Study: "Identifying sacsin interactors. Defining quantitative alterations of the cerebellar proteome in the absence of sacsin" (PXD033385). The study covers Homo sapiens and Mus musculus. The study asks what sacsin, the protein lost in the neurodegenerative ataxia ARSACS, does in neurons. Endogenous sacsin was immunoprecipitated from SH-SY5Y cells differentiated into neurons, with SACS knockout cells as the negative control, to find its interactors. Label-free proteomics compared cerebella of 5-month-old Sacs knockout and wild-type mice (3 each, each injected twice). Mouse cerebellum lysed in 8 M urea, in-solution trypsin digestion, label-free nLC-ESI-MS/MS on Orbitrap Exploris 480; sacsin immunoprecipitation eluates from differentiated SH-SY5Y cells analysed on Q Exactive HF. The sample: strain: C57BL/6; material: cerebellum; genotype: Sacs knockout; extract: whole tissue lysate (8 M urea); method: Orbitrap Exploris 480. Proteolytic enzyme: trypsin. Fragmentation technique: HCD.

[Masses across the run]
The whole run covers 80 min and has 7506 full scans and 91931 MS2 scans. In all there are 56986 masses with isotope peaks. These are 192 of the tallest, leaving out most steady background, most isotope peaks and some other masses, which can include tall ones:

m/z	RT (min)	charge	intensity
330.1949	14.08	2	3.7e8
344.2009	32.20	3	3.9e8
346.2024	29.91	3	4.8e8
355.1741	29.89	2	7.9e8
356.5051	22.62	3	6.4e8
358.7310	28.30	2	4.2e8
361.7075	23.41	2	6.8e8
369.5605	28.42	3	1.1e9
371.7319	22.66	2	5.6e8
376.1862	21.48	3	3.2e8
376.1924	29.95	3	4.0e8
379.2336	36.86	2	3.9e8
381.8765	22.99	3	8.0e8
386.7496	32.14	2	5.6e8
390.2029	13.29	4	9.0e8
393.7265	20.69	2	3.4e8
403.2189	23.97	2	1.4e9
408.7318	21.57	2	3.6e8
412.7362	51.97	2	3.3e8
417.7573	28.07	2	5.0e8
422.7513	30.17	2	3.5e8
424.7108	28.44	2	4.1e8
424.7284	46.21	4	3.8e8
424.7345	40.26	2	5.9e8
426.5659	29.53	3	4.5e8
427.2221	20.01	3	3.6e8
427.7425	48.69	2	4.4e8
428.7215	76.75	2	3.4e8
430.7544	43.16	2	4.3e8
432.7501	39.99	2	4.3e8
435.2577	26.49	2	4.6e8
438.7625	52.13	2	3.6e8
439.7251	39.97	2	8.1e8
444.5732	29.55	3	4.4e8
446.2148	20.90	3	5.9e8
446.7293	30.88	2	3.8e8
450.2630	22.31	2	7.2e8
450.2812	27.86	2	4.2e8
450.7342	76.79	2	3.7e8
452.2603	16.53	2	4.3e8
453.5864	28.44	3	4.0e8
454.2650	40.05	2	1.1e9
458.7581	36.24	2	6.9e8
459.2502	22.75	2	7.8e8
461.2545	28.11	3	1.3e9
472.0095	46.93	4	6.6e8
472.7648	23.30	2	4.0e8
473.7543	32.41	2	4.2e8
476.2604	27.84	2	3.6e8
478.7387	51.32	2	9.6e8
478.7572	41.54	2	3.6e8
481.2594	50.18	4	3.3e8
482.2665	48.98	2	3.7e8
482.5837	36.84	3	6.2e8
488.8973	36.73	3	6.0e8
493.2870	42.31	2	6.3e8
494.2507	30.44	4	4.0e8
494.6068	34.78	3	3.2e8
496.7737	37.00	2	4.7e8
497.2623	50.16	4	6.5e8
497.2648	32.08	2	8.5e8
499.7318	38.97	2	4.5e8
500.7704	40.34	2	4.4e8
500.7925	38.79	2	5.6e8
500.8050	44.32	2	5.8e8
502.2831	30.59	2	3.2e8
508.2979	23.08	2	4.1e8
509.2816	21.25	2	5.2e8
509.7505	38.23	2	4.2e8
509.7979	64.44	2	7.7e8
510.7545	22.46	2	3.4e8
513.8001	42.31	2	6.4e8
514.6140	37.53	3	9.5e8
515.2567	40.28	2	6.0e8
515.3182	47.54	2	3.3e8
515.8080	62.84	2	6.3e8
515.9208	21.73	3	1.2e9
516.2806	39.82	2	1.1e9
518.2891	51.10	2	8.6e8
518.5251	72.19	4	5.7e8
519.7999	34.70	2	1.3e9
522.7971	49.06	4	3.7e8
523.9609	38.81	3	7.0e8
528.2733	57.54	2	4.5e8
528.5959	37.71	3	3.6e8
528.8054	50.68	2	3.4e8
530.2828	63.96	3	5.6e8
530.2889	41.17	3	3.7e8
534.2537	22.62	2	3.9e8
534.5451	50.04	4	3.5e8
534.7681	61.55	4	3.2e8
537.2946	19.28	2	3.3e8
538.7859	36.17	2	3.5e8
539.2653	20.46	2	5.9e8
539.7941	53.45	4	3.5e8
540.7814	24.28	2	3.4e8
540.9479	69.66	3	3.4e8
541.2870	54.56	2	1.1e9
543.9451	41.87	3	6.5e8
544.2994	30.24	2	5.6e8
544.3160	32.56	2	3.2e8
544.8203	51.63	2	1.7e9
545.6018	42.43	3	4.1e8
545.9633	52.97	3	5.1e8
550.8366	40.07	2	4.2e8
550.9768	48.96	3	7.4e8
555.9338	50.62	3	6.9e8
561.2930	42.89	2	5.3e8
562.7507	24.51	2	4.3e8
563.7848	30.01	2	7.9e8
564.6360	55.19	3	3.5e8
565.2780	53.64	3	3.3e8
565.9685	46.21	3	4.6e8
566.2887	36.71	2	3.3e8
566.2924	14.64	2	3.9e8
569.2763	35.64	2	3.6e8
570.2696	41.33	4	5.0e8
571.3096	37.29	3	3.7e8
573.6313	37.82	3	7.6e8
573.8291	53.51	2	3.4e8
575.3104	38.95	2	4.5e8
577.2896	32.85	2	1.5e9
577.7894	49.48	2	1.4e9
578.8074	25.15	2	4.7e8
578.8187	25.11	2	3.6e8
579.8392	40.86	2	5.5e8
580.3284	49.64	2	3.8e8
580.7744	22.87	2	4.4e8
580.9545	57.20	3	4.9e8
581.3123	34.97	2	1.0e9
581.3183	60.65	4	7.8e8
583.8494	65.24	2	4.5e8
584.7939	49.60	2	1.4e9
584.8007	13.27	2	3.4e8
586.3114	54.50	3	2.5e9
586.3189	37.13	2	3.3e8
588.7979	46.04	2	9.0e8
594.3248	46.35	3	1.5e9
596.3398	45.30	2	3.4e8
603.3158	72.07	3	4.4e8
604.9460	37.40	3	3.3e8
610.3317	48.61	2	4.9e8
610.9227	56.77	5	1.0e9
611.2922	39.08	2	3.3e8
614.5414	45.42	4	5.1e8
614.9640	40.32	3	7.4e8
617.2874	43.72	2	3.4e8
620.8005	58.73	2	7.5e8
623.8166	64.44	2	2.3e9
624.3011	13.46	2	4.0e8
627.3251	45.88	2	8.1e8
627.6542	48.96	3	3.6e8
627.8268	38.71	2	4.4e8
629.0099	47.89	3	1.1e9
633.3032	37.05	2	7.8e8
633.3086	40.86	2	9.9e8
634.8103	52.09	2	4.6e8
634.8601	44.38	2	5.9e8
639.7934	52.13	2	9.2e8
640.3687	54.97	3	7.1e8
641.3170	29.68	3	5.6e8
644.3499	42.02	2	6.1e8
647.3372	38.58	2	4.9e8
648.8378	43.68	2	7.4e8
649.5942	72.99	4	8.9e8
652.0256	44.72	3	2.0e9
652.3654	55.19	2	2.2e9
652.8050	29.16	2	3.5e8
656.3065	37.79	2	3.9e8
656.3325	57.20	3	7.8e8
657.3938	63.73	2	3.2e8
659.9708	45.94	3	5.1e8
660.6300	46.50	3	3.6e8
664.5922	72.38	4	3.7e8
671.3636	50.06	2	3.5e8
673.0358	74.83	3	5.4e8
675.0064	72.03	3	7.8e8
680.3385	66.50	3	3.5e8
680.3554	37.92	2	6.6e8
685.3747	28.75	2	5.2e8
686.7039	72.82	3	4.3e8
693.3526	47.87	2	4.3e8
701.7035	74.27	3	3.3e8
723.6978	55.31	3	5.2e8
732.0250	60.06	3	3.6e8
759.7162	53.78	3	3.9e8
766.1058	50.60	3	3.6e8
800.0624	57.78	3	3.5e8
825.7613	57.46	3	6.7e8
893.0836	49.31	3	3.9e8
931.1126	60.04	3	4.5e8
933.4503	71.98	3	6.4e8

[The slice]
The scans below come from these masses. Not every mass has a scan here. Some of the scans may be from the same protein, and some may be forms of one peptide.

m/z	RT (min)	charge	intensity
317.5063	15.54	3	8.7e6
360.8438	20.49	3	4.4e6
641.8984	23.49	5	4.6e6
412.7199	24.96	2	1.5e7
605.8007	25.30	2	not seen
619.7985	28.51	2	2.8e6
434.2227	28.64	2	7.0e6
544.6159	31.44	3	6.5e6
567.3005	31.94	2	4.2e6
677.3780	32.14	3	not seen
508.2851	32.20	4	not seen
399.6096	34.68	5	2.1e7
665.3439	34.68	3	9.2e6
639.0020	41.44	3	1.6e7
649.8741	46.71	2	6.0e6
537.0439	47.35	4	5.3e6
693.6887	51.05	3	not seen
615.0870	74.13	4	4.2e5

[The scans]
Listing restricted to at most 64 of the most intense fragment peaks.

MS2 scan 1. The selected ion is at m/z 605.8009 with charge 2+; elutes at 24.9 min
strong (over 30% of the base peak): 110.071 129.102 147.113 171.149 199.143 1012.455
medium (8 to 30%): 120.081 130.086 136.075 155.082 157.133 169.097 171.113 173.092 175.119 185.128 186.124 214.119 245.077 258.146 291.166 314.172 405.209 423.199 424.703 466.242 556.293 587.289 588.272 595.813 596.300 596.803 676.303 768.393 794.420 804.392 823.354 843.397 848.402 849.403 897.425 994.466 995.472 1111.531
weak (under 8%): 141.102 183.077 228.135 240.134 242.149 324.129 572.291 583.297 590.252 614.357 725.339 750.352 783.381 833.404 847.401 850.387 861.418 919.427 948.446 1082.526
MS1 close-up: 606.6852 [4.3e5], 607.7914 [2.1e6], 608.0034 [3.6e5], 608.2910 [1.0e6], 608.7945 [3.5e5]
Fragment annotation: 147.113 y1, 291.166 y3, 405.209 y4, 768.393 y7, 897.425 y8, 1012.455 y9, 1111.531 y10, 199.143 b2, 314.172 b3, 129.102 y1-H2O, 130.086 y1-NH3, 186.124 y2-H2O, 588.272 b5-H2O, 171.149 a2, 596.803 precursor-H2O^2+, 228.135 internal-LN, 245.077 internal-DE, 136.075 immonium Y
Top candidate: VVDEYSLNSGK, confident

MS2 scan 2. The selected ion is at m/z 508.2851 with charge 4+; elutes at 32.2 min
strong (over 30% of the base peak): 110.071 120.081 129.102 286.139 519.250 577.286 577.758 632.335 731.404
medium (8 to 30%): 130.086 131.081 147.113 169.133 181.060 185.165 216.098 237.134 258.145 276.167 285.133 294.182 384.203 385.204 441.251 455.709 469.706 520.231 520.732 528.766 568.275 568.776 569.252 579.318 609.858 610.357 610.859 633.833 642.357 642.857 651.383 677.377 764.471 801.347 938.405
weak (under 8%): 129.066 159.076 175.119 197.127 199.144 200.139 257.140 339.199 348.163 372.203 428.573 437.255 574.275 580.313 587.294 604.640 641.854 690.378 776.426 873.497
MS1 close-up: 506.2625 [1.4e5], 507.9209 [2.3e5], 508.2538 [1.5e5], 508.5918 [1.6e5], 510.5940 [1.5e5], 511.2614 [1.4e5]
Fragment annotation: 175.119 y1, 587.294 y5, 372.203 y6^2+, 528.766 y9^2+, 577.286 y10^2+, 385.204 y10^3+, 633.833 y11^2+, 690.378 y12^2+, 651.383 b6, 764.471 b7, 568.776 y10-NH3^2+, 677.377 precursor^3+
Top candidate: VKPTPQLLPPTDRPMSPR, probable

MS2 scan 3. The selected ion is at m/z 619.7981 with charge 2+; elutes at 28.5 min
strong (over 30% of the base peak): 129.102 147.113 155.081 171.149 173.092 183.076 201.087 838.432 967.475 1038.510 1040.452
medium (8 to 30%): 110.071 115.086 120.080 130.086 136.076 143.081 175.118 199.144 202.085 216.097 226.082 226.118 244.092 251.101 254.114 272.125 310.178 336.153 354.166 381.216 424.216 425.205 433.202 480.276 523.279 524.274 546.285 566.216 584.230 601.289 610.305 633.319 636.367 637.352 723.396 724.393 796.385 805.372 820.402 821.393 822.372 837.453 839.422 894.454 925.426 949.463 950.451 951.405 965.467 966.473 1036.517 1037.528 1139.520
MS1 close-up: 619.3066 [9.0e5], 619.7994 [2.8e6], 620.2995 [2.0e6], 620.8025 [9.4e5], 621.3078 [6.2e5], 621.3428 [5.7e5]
Against scan 1, the neutral mass is about 27.99 Da heavier. The peaks in common include scan 1's b2 and y1. Moved by the same mass: that scan's y4 to 433.202, y7 to 796.385, y8 to 925.426, y9 to 1040.452, y10 to 1139.520.
Fragment annotation: 147.113 y1, 433.202 y4, 546.285 y5, 633.319 y6, 796.385 y7, 925.426 y8, 1040.452 y9, 1139.520 y10, 199.144 b2, 129.102 y1-H2O, 130.086 y1-NH3, 425.205 b4-H2O, 171.149 a2, 136.076 immonium Y
Top candidate: VVDEYSLNS[+27.9949]GK, probable

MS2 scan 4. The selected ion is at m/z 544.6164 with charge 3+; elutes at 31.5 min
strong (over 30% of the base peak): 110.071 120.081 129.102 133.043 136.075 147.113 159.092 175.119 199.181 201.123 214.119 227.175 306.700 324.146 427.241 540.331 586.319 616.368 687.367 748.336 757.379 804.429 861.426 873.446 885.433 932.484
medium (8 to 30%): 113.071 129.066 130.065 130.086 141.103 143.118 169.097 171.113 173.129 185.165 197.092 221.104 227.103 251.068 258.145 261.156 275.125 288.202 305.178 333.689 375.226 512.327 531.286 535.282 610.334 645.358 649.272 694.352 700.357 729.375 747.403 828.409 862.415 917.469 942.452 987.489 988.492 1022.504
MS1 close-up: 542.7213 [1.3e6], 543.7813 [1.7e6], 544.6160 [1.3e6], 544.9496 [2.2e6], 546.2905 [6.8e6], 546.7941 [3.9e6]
Fragment annotation: 147.113 y1, 375.226 y3, 616.368 y6, 747.403 y7, 804.429 y8, 932.484 y10, 427.241 b4, 540.331 b5, 700.357 b6, 757.379 b7, 828.409 b8, 885.433 b9, 129.102 y1-H2O, 130.086 y1-NH3, 258.145 y2-H2O, 694.352 y14-NH3^2+, 729.375 y15-H2O^2+, 512.327 a5, 133.043 immonium C(cam)
Top candidate: RAAQLC[+57.0215]GAGMAAVVEK, confident

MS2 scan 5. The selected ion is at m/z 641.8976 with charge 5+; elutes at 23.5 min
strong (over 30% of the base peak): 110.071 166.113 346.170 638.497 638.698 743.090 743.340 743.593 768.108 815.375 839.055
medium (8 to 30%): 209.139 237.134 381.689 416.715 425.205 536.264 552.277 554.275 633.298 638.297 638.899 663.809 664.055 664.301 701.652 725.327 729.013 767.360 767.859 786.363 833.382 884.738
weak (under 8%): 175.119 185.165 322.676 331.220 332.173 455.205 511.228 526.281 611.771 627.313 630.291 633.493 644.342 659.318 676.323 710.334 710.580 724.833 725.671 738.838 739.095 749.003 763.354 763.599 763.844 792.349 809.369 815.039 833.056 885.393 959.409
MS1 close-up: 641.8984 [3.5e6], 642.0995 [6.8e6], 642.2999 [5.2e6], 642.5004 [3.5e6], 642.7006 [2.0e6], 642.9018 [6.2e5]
Fragment annotation: 175.119 y1, 331.220 y2, 166.113 y2^2+, 644.342 y5, 322.676 y5^2+, 416.715 y7^2+, 552.277 y10^2+, 659.318 y12^2+, 676.323 y18^3+, 729.013 y20^3+, 767.360 y21^3+, 786.363 y22^3+, 815.375 y23^3+, 839.055 y24^3+, 884.738 y25^3+, 237.134 b2, 455.205 b4, 554.275 b5, 346.170 b6^2+, 381.689 b7^2+, 425.205 b8^2+, 511.228 b10^2+, 630.291 b18^3+, 701.652 b20^3+, 725.327 b21^3+, 749.003 b22^3+, 627.313 y5-NH3, 536.264 b5-H2O, 209.139 a2, 526.281 a5, 638.297 precursor-H2O^5+, 638.497 precursor-NH3^5+, 110.071 immonium H, 638.698 precursor-NH3^5+ isotope, 638.899 precursor-NH3^5+ 2nd isotope
Top candidate: HVMSVHASGDASHTARDEVDAAESTPTDRR, confident

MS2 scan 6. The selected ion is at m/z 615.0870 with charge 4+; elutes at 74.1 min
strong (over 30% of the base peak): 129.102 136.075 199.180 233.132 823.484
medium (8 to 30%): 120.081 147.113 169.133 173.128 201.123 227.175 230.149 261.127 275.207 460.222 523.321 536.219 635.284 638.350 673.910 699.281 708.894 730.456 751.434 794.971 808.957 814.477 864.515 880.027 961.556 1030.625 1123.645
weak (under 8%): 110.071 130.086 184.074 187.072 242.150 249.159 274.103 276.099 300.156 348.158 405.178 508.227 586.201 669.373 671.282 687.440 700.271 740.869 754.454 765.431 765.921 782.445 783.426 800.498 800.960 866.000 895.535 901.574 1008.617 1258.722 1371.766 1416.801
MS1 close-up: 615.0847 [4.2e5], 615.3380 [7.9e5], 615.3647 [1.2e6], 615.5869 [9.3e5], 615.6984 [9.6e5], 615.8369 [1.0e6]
Fragment annotation: 147.113 y1, 275.207 y2, 523.321 y4, 638.350 y5, 751.434 y6, 864.515 y7, 673.910 y11^2+, 730.456 y12^2+, 794.971 y13^2+, 823.484 y14^2+, 880.027 y15^2+, 961.556 y16^2+, 261.127 b2, 348.158 b3, 405.178 b4, 536.219 b5, 699.281 b6, 740.869 b13^2+, 129.102 y1-H2O, 130.086 y1-NH3, 814.477 y14-H2O^2+, 635.284 b6-CH4SO, 233.132 a2, 508.227 a5, 173.128 internal-IS-CO, 187.072 internal-GE, 199.180 internal-IL-CO, 201.123 internal-IS, 227.175 internal-IL, 230.149 internal-TK, 276.099 internal-SGM, 300.156 internal-LGE, 120.081 immonium F, 136.075 immonium Y
Top candidate: M[+15.9949]ISGMYLGEIVRNILIDFTKK, confident

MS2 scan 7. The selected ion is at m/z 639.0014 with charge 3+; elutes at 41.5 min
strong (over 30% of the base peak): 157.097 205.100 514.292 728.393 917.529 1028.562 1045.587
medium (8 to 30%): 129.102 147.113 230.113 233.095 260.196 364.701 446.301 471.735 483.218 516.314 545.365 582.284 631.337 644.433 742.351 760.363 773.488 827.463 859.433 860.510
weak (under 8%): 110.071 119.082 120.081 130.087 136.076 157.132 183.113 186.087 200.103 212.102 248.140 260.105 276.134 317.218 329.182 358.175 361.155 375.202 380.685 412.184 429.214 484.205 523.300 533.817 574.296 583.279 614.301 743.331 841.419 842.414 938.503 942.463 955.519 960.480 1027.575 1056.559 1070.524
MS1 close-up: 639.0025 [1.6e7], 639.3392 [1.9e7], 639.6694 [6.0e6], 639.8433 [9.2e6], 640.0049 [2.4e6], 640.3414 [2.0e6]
Fragment annotation: 147.113 y1, 317.218 y3, 516.314 y5, 631.337 y6, 728.393 y7, 364.701 y7^2+, 827.463 y8, 955.519 y9, 1056.559 y10, 276.134 b2, 375.202 b3, 574.296 b5, 760.363 b7, 859.433 b8, 960.480 b9, 129.102 y1-H2O, 130.087 y1-NH3, 938.503 y9-NH3, 358.175 b3-NH3, 429.214 b4-NH3, 742.351 b7-H2O, 743.331 b7-NH3, 841.419 b8-H2O, 942.463 b9-H2O, 1070.524 b10-H2O, 248.140 a2, 329.182 internal-VTQ, 412.184 internal-PDAQ, 483.218 internal-PDAQA, 582.284 internal-PDAQAV, 120.081 immonium F
Top candidate: QFVAQGEVTQVPDAQAVK, confident
Further peaks fit a co-eluting peptide: TMQGSEVVSVLK (2+, m/z 639.34): 233.095 b2, 260.196 y2, 361.155 b3, 545.365 y5, 644.433 y6, 860.510 y8, 917.529 y9, 1045.587 y10

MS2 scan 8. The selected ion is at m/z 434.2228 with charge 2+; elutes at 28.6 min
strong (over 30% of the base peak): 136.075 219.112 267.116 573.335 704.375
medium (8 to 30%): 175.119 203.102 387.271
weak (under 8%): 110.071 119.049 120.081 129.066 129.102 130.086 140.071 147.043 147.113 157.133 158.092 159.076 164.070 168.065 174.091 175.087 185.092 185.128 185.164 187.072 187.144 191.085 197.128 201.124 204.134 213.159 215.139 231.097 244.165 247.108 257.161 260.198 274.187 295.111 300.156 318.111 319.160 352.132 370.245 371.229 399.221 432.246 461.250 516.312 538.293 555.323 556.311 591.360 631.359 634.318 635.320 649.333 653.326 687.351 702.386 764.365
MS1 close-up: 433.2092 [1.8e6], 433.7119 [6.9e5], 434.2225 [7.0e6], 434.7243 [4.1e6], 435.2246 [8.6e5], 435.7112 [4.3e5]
Fragment annotation: 175.119 y1, 274.187 y2, 387.271 y3, 516.312 y4, 573.335 y5, 704.375 y6, 295.111 b2, 352.132 b3, 158.092 y1-NH3, 257.161 y2-NH3, 370.245 y3-NH3, 555.323 y5-H2O, 556.311 y5-NH3, 687.351 y6-NH3, 267.116 a2, 159.076 internal-GE-CO, 185.164 internal-LV-CO, 187.072 internal-GE, 213.159 internal-LV, 300.156 internal-GEL, 318.111 internal-MGE, 399.221 internal-GELV, 136.075 immonium Y
Top candidate: YMGELVR, confident

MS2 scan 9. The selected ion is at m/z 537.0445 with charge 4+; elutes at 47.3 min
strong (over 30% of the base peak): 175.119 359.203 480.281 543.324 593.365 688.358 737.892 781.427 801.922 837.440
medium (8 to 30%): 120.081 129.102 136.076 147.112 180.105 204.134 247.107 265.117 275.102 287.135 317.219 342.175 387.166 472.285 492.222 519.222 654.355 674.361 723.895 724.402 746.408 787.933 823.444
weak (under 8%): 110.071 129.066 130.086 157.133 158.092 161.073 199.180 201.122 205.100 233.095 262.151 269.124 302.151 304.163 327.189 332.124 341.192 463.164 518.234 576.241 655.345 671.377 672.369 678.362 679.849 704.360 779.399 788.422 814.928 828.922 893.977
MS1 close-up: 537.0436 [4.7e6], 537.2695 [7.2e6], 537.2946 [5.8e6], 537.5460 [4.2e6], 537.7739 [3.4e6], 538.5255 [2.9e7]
Fragment annotation: 175.119 y1, 262.151 y2, 359.203 y3, 180.105 y3^2+, 472.285 y4, 543.324 y5, 671.377 y6, 688.358 b11^2+, 737.892 b12^2+, 801.922 b13^2+, 837.440 b14^2+, 893.977 b15^2+, 158.092 y1-NH3, 341.192 y3-H2O, 342.175 y3-NH3, 654.355 y6-NH3, 327.189 y6-H2O^2+, 679.849 b11-NH3^2+, 828.922 b14-NH3^2+, 199.180 a2, 120.081 immonium F
Top candidate: ILRWEGTRFSEVQALPSR, probable
Further peaks fit a co-eluting peptide: EYGMIYLGK (2+, m/z 537.27): 147.112 y1, 204.134 y2, 317.219 y3, 480.281 y4, 593.365 y5, 724.402 y6, 781.427 y7

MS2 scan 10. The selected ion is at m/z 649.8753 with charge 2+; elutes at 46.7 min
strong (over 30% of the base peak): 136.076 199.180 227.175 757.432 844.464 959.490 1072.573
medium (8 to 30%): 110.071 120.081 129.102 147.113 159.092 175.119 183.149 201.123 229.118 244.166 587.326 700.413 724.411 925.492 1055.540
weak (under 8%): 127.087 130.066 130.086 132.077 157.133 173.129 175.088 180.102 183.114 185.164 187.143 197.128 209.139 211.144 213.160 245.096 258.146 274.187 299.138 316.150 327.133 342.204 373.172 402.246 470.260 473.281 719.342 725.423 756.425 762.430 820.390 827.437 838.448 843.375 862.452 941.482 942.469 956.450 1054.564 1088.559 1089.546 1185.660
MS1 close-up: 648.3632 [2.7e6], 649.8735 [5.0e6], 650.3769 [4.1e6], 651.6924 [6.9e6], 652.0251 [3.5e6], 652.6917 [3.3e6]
Fragment annotation: 175.119 y1, 274.187 y2, 402.246 y3, 473.281 y4, 587.326 y5, 700.413 y6, 757.432 y7, 844.464 y8, 959.490 y9, 1072.573 y10, 1185.660 y11, 227.175 b2, 827.437 y8-NH3, 941.482 y9-H2O, 942.469 y9-NH3, 1054.564 y10-H2O, 1055.540 y10-NH3, 199.180 a2, 201.123 internal-LD-CO, 229.118 internal-LD, 258.146 internal-SGI, 316.150 internal-LDS, 342.204 internal-LLD, 373.172 internal-LDSG
Top candidate: LLLDSGINAQVR, confident

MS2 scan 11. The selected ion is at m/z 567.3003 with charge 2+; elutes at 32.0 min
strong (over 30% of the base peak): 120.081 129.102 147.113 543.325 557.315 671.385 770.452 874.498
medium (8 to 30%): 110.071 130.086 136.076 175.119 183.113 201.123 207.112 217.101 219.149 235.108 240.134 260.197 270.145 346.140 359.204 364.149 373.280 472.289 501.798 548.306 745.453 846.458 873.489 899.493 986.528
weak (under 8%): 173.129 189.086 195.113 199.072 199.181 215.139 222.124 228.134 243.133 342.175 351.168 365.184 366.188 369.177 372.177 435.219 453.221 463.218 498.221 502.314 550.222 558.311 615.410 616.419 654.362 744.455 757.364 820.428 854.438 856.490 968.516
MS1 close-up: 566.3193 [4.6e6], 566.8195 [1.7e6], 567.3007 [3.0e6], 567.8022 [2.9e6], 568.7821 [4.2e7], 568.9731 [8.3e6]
Relative to scan 9, this peptide measures about 1011.56 Da lighter. Shared peaks include scan 9's y1, y3, y4, y5 and y6.
Fragment annotation: 175.119 y1, 359.204 y3, 472.289 y4, 543.325 y5, 671.385 y6, 770.452 y7, 899.493 y8, 986.528 y9, 235.108 b2, 364.149 b3, 463.218 b4, 342.175 y3-NH3, 654.362 y6-NH3, 968.516 y9-H2O, 346.140 b3-H2O, 854.438 b8-H2O, 207.112 a2, 228.134 internal-VQ, 120.081 immonium F
Top candidate: FSEVQALPSR, confident
Further peaks fit a co-eluting peptide: EKEELELLK (2+, m/z 565.82): 147.113 y1, 260.197 y2, 373.280 y3, 615.410 y5, 744.455 y6, 873.489 y7

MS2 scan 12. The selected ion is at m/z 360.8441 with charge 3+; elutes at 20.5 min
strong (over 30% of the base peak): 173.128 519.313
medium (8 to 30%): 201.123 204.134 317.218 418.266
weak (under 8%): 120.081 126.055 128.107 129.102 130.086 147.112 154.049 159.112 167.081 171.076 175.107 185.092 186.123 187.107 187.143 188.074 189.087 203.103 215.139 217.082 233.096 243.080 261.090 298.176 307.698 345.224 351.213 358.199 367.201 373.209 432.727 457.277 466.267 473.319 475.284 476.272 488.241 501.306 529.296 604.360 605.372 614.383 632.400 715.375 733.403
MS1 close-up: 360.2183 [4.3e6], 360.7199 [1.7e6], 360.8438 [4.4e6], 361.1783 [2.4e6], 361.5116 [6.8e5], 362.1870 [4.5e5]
Fragment annotation: 147.112 y1, 473.319 y4, 604.360 y5, 733.403 y6, 367.201 y6^2+, 432.727 y7^2+, 217.082 b2, 129.102 y1-H2O, 130.086 y1-NH3, 358.199 y6-H2O^2+, 488.241 y8-H2O^2+, 189.087 a2
Top candidate: SEMEMGLRK, probable

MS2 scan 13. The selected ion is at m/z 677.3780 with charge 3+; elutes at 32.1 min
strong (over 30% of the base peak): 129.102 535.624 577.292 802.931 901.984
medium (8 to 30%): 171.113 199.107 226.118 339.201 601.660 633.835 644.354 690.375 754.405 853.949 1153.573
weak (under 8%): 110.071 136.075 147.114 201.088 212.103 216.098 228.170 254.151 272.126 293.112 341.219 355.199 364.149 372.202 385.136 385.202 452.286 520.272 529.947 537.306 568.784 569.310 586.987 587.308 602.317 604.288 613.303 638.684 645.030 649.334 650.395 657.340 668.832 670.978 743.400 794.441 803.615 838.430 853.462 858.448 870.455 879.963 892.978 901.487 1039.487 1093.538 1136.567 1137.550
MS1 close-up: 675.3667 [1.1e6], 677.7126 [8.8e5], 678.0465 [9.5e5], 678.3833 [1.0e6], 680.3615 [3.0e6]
The same neutral mass as scan 2, at another charge and at about the same time. The peaks in common include scan 2's y6^2+, y10^2+, y11^2+ and y12^2+.
Fragment annotation: 743.400 y6, 372.202 y6^2+, 1153.573 y10, 577.292 y10^2+, 633.835 y11^2+, 690.375 y12^2+, 754.405 y13^2+, 802.931 y14^2+, 853.462 y15^2+, 569.310 y15^3+, 901.984 y16^2+, 601.660 y16^3+, 644.354 y17^3+, 228.170 b2, 568.784 y10-NH3^2+, 892.978 y16-H2O^2+, 171.113 internal-PT-CO, 199.107 internal-PT, 226.118 internal-PQ, 339.201 internal-PQL, 385.202 internal-RPM, 452.286 internal-PQLL, 537.306 internal-PTPQL
Top candidate: VKPTPQLLPPTDRPMSPR, confident

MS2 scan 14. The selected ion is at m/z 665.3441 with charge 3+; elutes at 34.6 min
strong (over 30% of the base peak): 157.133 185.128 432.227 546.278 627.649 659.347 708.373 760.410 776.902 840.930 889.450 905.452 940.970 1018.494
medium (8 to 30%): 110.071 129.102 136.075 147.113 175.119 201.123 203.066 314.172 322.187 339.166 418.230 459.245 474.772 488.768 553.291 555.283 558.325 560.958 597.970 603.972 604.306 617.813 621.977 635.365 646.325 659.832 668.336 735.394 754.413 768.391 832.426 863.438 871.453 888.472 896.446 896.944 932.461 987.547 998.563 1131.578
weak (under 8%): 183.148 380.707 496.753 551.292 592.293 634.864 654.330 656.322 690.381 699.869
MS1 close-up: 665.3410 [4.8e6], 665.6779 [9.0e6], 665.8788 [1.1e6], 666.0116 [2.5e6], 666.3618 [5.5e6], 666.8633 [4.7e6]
Fragment annotation: 175.119 y1, 322.187 y2, 459.245 y3, 546.278 y4, 760.410 y6, 380.707 y6^2+, 889.450 y7, 1018.494 y8, 1131.578 y9, 708.373 y11^2+, 776.902 y12^2+, 840.930 y13^2+, 560.958 y13^3+, 905.452 y14^2+, 603.972 y14^3+, 940.970 y15^2+, 627.649 y15^3+, 185.128 b2, 314.172 b3, 735.394 b6, 432.227 b7^2+, 488.768 b8^2+, 553.291 b9^2+, 617.813 b10^2+, 668.336 b11^2+, 768.391 b13^2+, 896.446 y14-H2O^2+, 896.944 y14-NH3^2+, 932.461 y15-NH3^2+, 157.133 a2, 659.347 precursor-H2O^3+, 201.123 internal-LS, 110.071 immonium H, 604.306 y14^3+ isotope
Top candidate: LAEQHRQIEETLSHFR, confident

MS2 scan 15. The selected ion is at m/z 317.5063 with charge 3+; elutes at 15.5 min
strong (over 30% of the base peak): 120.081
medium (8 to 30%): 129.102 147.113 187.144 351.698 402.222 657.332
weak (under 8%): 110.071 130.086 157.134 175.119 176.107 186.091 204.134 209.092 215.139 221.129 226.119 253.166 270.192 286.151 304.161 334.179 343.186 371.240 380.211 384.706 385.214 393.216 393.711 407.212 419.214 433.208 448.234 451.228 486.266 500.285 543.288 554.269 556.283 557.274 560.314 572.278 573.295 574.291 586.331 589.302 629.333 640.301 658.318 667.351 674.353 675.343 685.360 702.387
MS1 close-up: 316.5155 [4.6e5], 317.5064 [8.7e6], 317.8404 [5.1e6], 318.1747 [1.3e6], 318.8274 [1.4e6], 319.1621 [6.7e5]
Fragment annotation: 147.113 y1, 433.208 y4, 589.302 y5, 702.387 y6, 351.698 y6^2+, 402.222 y7^2+, 129.102 y1-H2O, 130.086 y1-NH3, 572.278 y5-NH3, 286.151 y5-H2O^2+, 685.360 y6-NH3, 343.186 y6-NH3^2+, 393.216 y7-H2O^2+, 393.711 y7-NH3^2+, 221.129 a2, 187.144 internal-TL-CO, 215.139 internal-TL, 270.192 internal-LR, 371.240 internal-TLR, 486.266 internal-TLRD, 120.081 immonium F
Top candidate: FTLRDGNK, confident

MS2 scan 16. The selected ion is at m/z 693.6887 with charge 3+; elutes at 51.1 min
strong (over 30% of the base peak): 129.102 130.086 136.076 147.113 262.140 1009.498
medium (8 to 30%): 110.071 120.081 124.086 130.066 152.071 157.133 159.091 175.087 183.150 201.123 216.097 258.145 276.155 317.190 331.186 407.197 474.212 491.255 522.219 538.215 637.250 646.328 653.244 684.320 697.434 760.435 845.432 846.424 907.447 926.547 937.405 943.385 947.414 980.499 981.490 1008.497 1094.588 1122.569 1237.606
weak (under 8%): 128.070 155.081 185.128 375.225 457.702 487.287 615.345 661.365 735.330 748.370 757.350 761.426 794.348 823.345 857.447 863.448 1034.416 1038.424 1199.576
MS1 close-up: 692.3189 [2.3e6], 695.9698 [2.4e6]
Fragment annotation: none made
Top candidate: not identified

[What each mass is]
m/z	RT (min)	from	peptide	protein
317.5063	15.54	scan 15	FTLRDGNK	Tufm
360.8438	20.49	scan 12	SEMEMGLRK	Hk1
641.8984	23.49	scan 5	HVMSVHASGDASHTARDEVDAAESTPTDRR	Epb41l3
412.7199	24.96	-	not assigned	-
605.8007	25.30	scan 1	VVDEYSLNSGK	Hk1
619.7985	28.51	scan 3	VVDEYSLNS[+27.9949]GK	Hk1
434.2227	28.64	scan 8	YMGELVR	Hk1 (or a close relative)
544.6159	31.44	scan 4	RAAQLC[+57.0215]GAGMAAVVEK	Hk1
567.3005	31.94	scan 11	FSEVQALPSR	Lgi3
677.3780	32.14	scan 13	VKPTPQLLPPTDRPMSPR	Caskin1
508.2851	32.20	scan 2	VKPTPQLLPPTDRPMSPR	Caskin1
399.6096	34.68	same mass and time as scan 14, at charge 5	LAEQHRQIEETLSHFR	Hk1
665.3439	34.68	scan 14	LAEQHRQIEETLSHFR	Hk1
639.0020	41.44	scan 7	QFVAQGEVTQVPDAQAVK	Lgi3
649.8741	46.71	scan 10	LLLDSGINAQVR	Caskin1
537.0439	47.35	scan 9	ILRWEGTRFSEVQALPSR	Lgi3
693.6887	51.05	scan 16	not assigned	-
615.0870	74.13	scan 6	M[+15.9949]ISGMYLGEIVRNILIDFTKK	Hk1

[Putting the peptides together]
- Scans 1, 3, 4, 6, 8, 12 and 14: 6 peptides of Hexokinase-1 (Hk1, P17710). These scans cover residues 357-363, 519-534, 549-557, 784-794, 800-820 and 885-900 of its 974 residues. 1 of the peptides could also come from a close relative.
- Scans 2, 10 and 13: 2 peptides of Caskin-1 (Caskin1, Q6P9K8). These scans cover residues 239-250 and 806-823 of its 1431 residues.
- Scans 7, 9 and 11: 3 peptides of Leucine-rich repeat LGI family member 3 (Lgi3, Q8K406). These scans cover residues 410-427 and 448-465 of its 548 residues.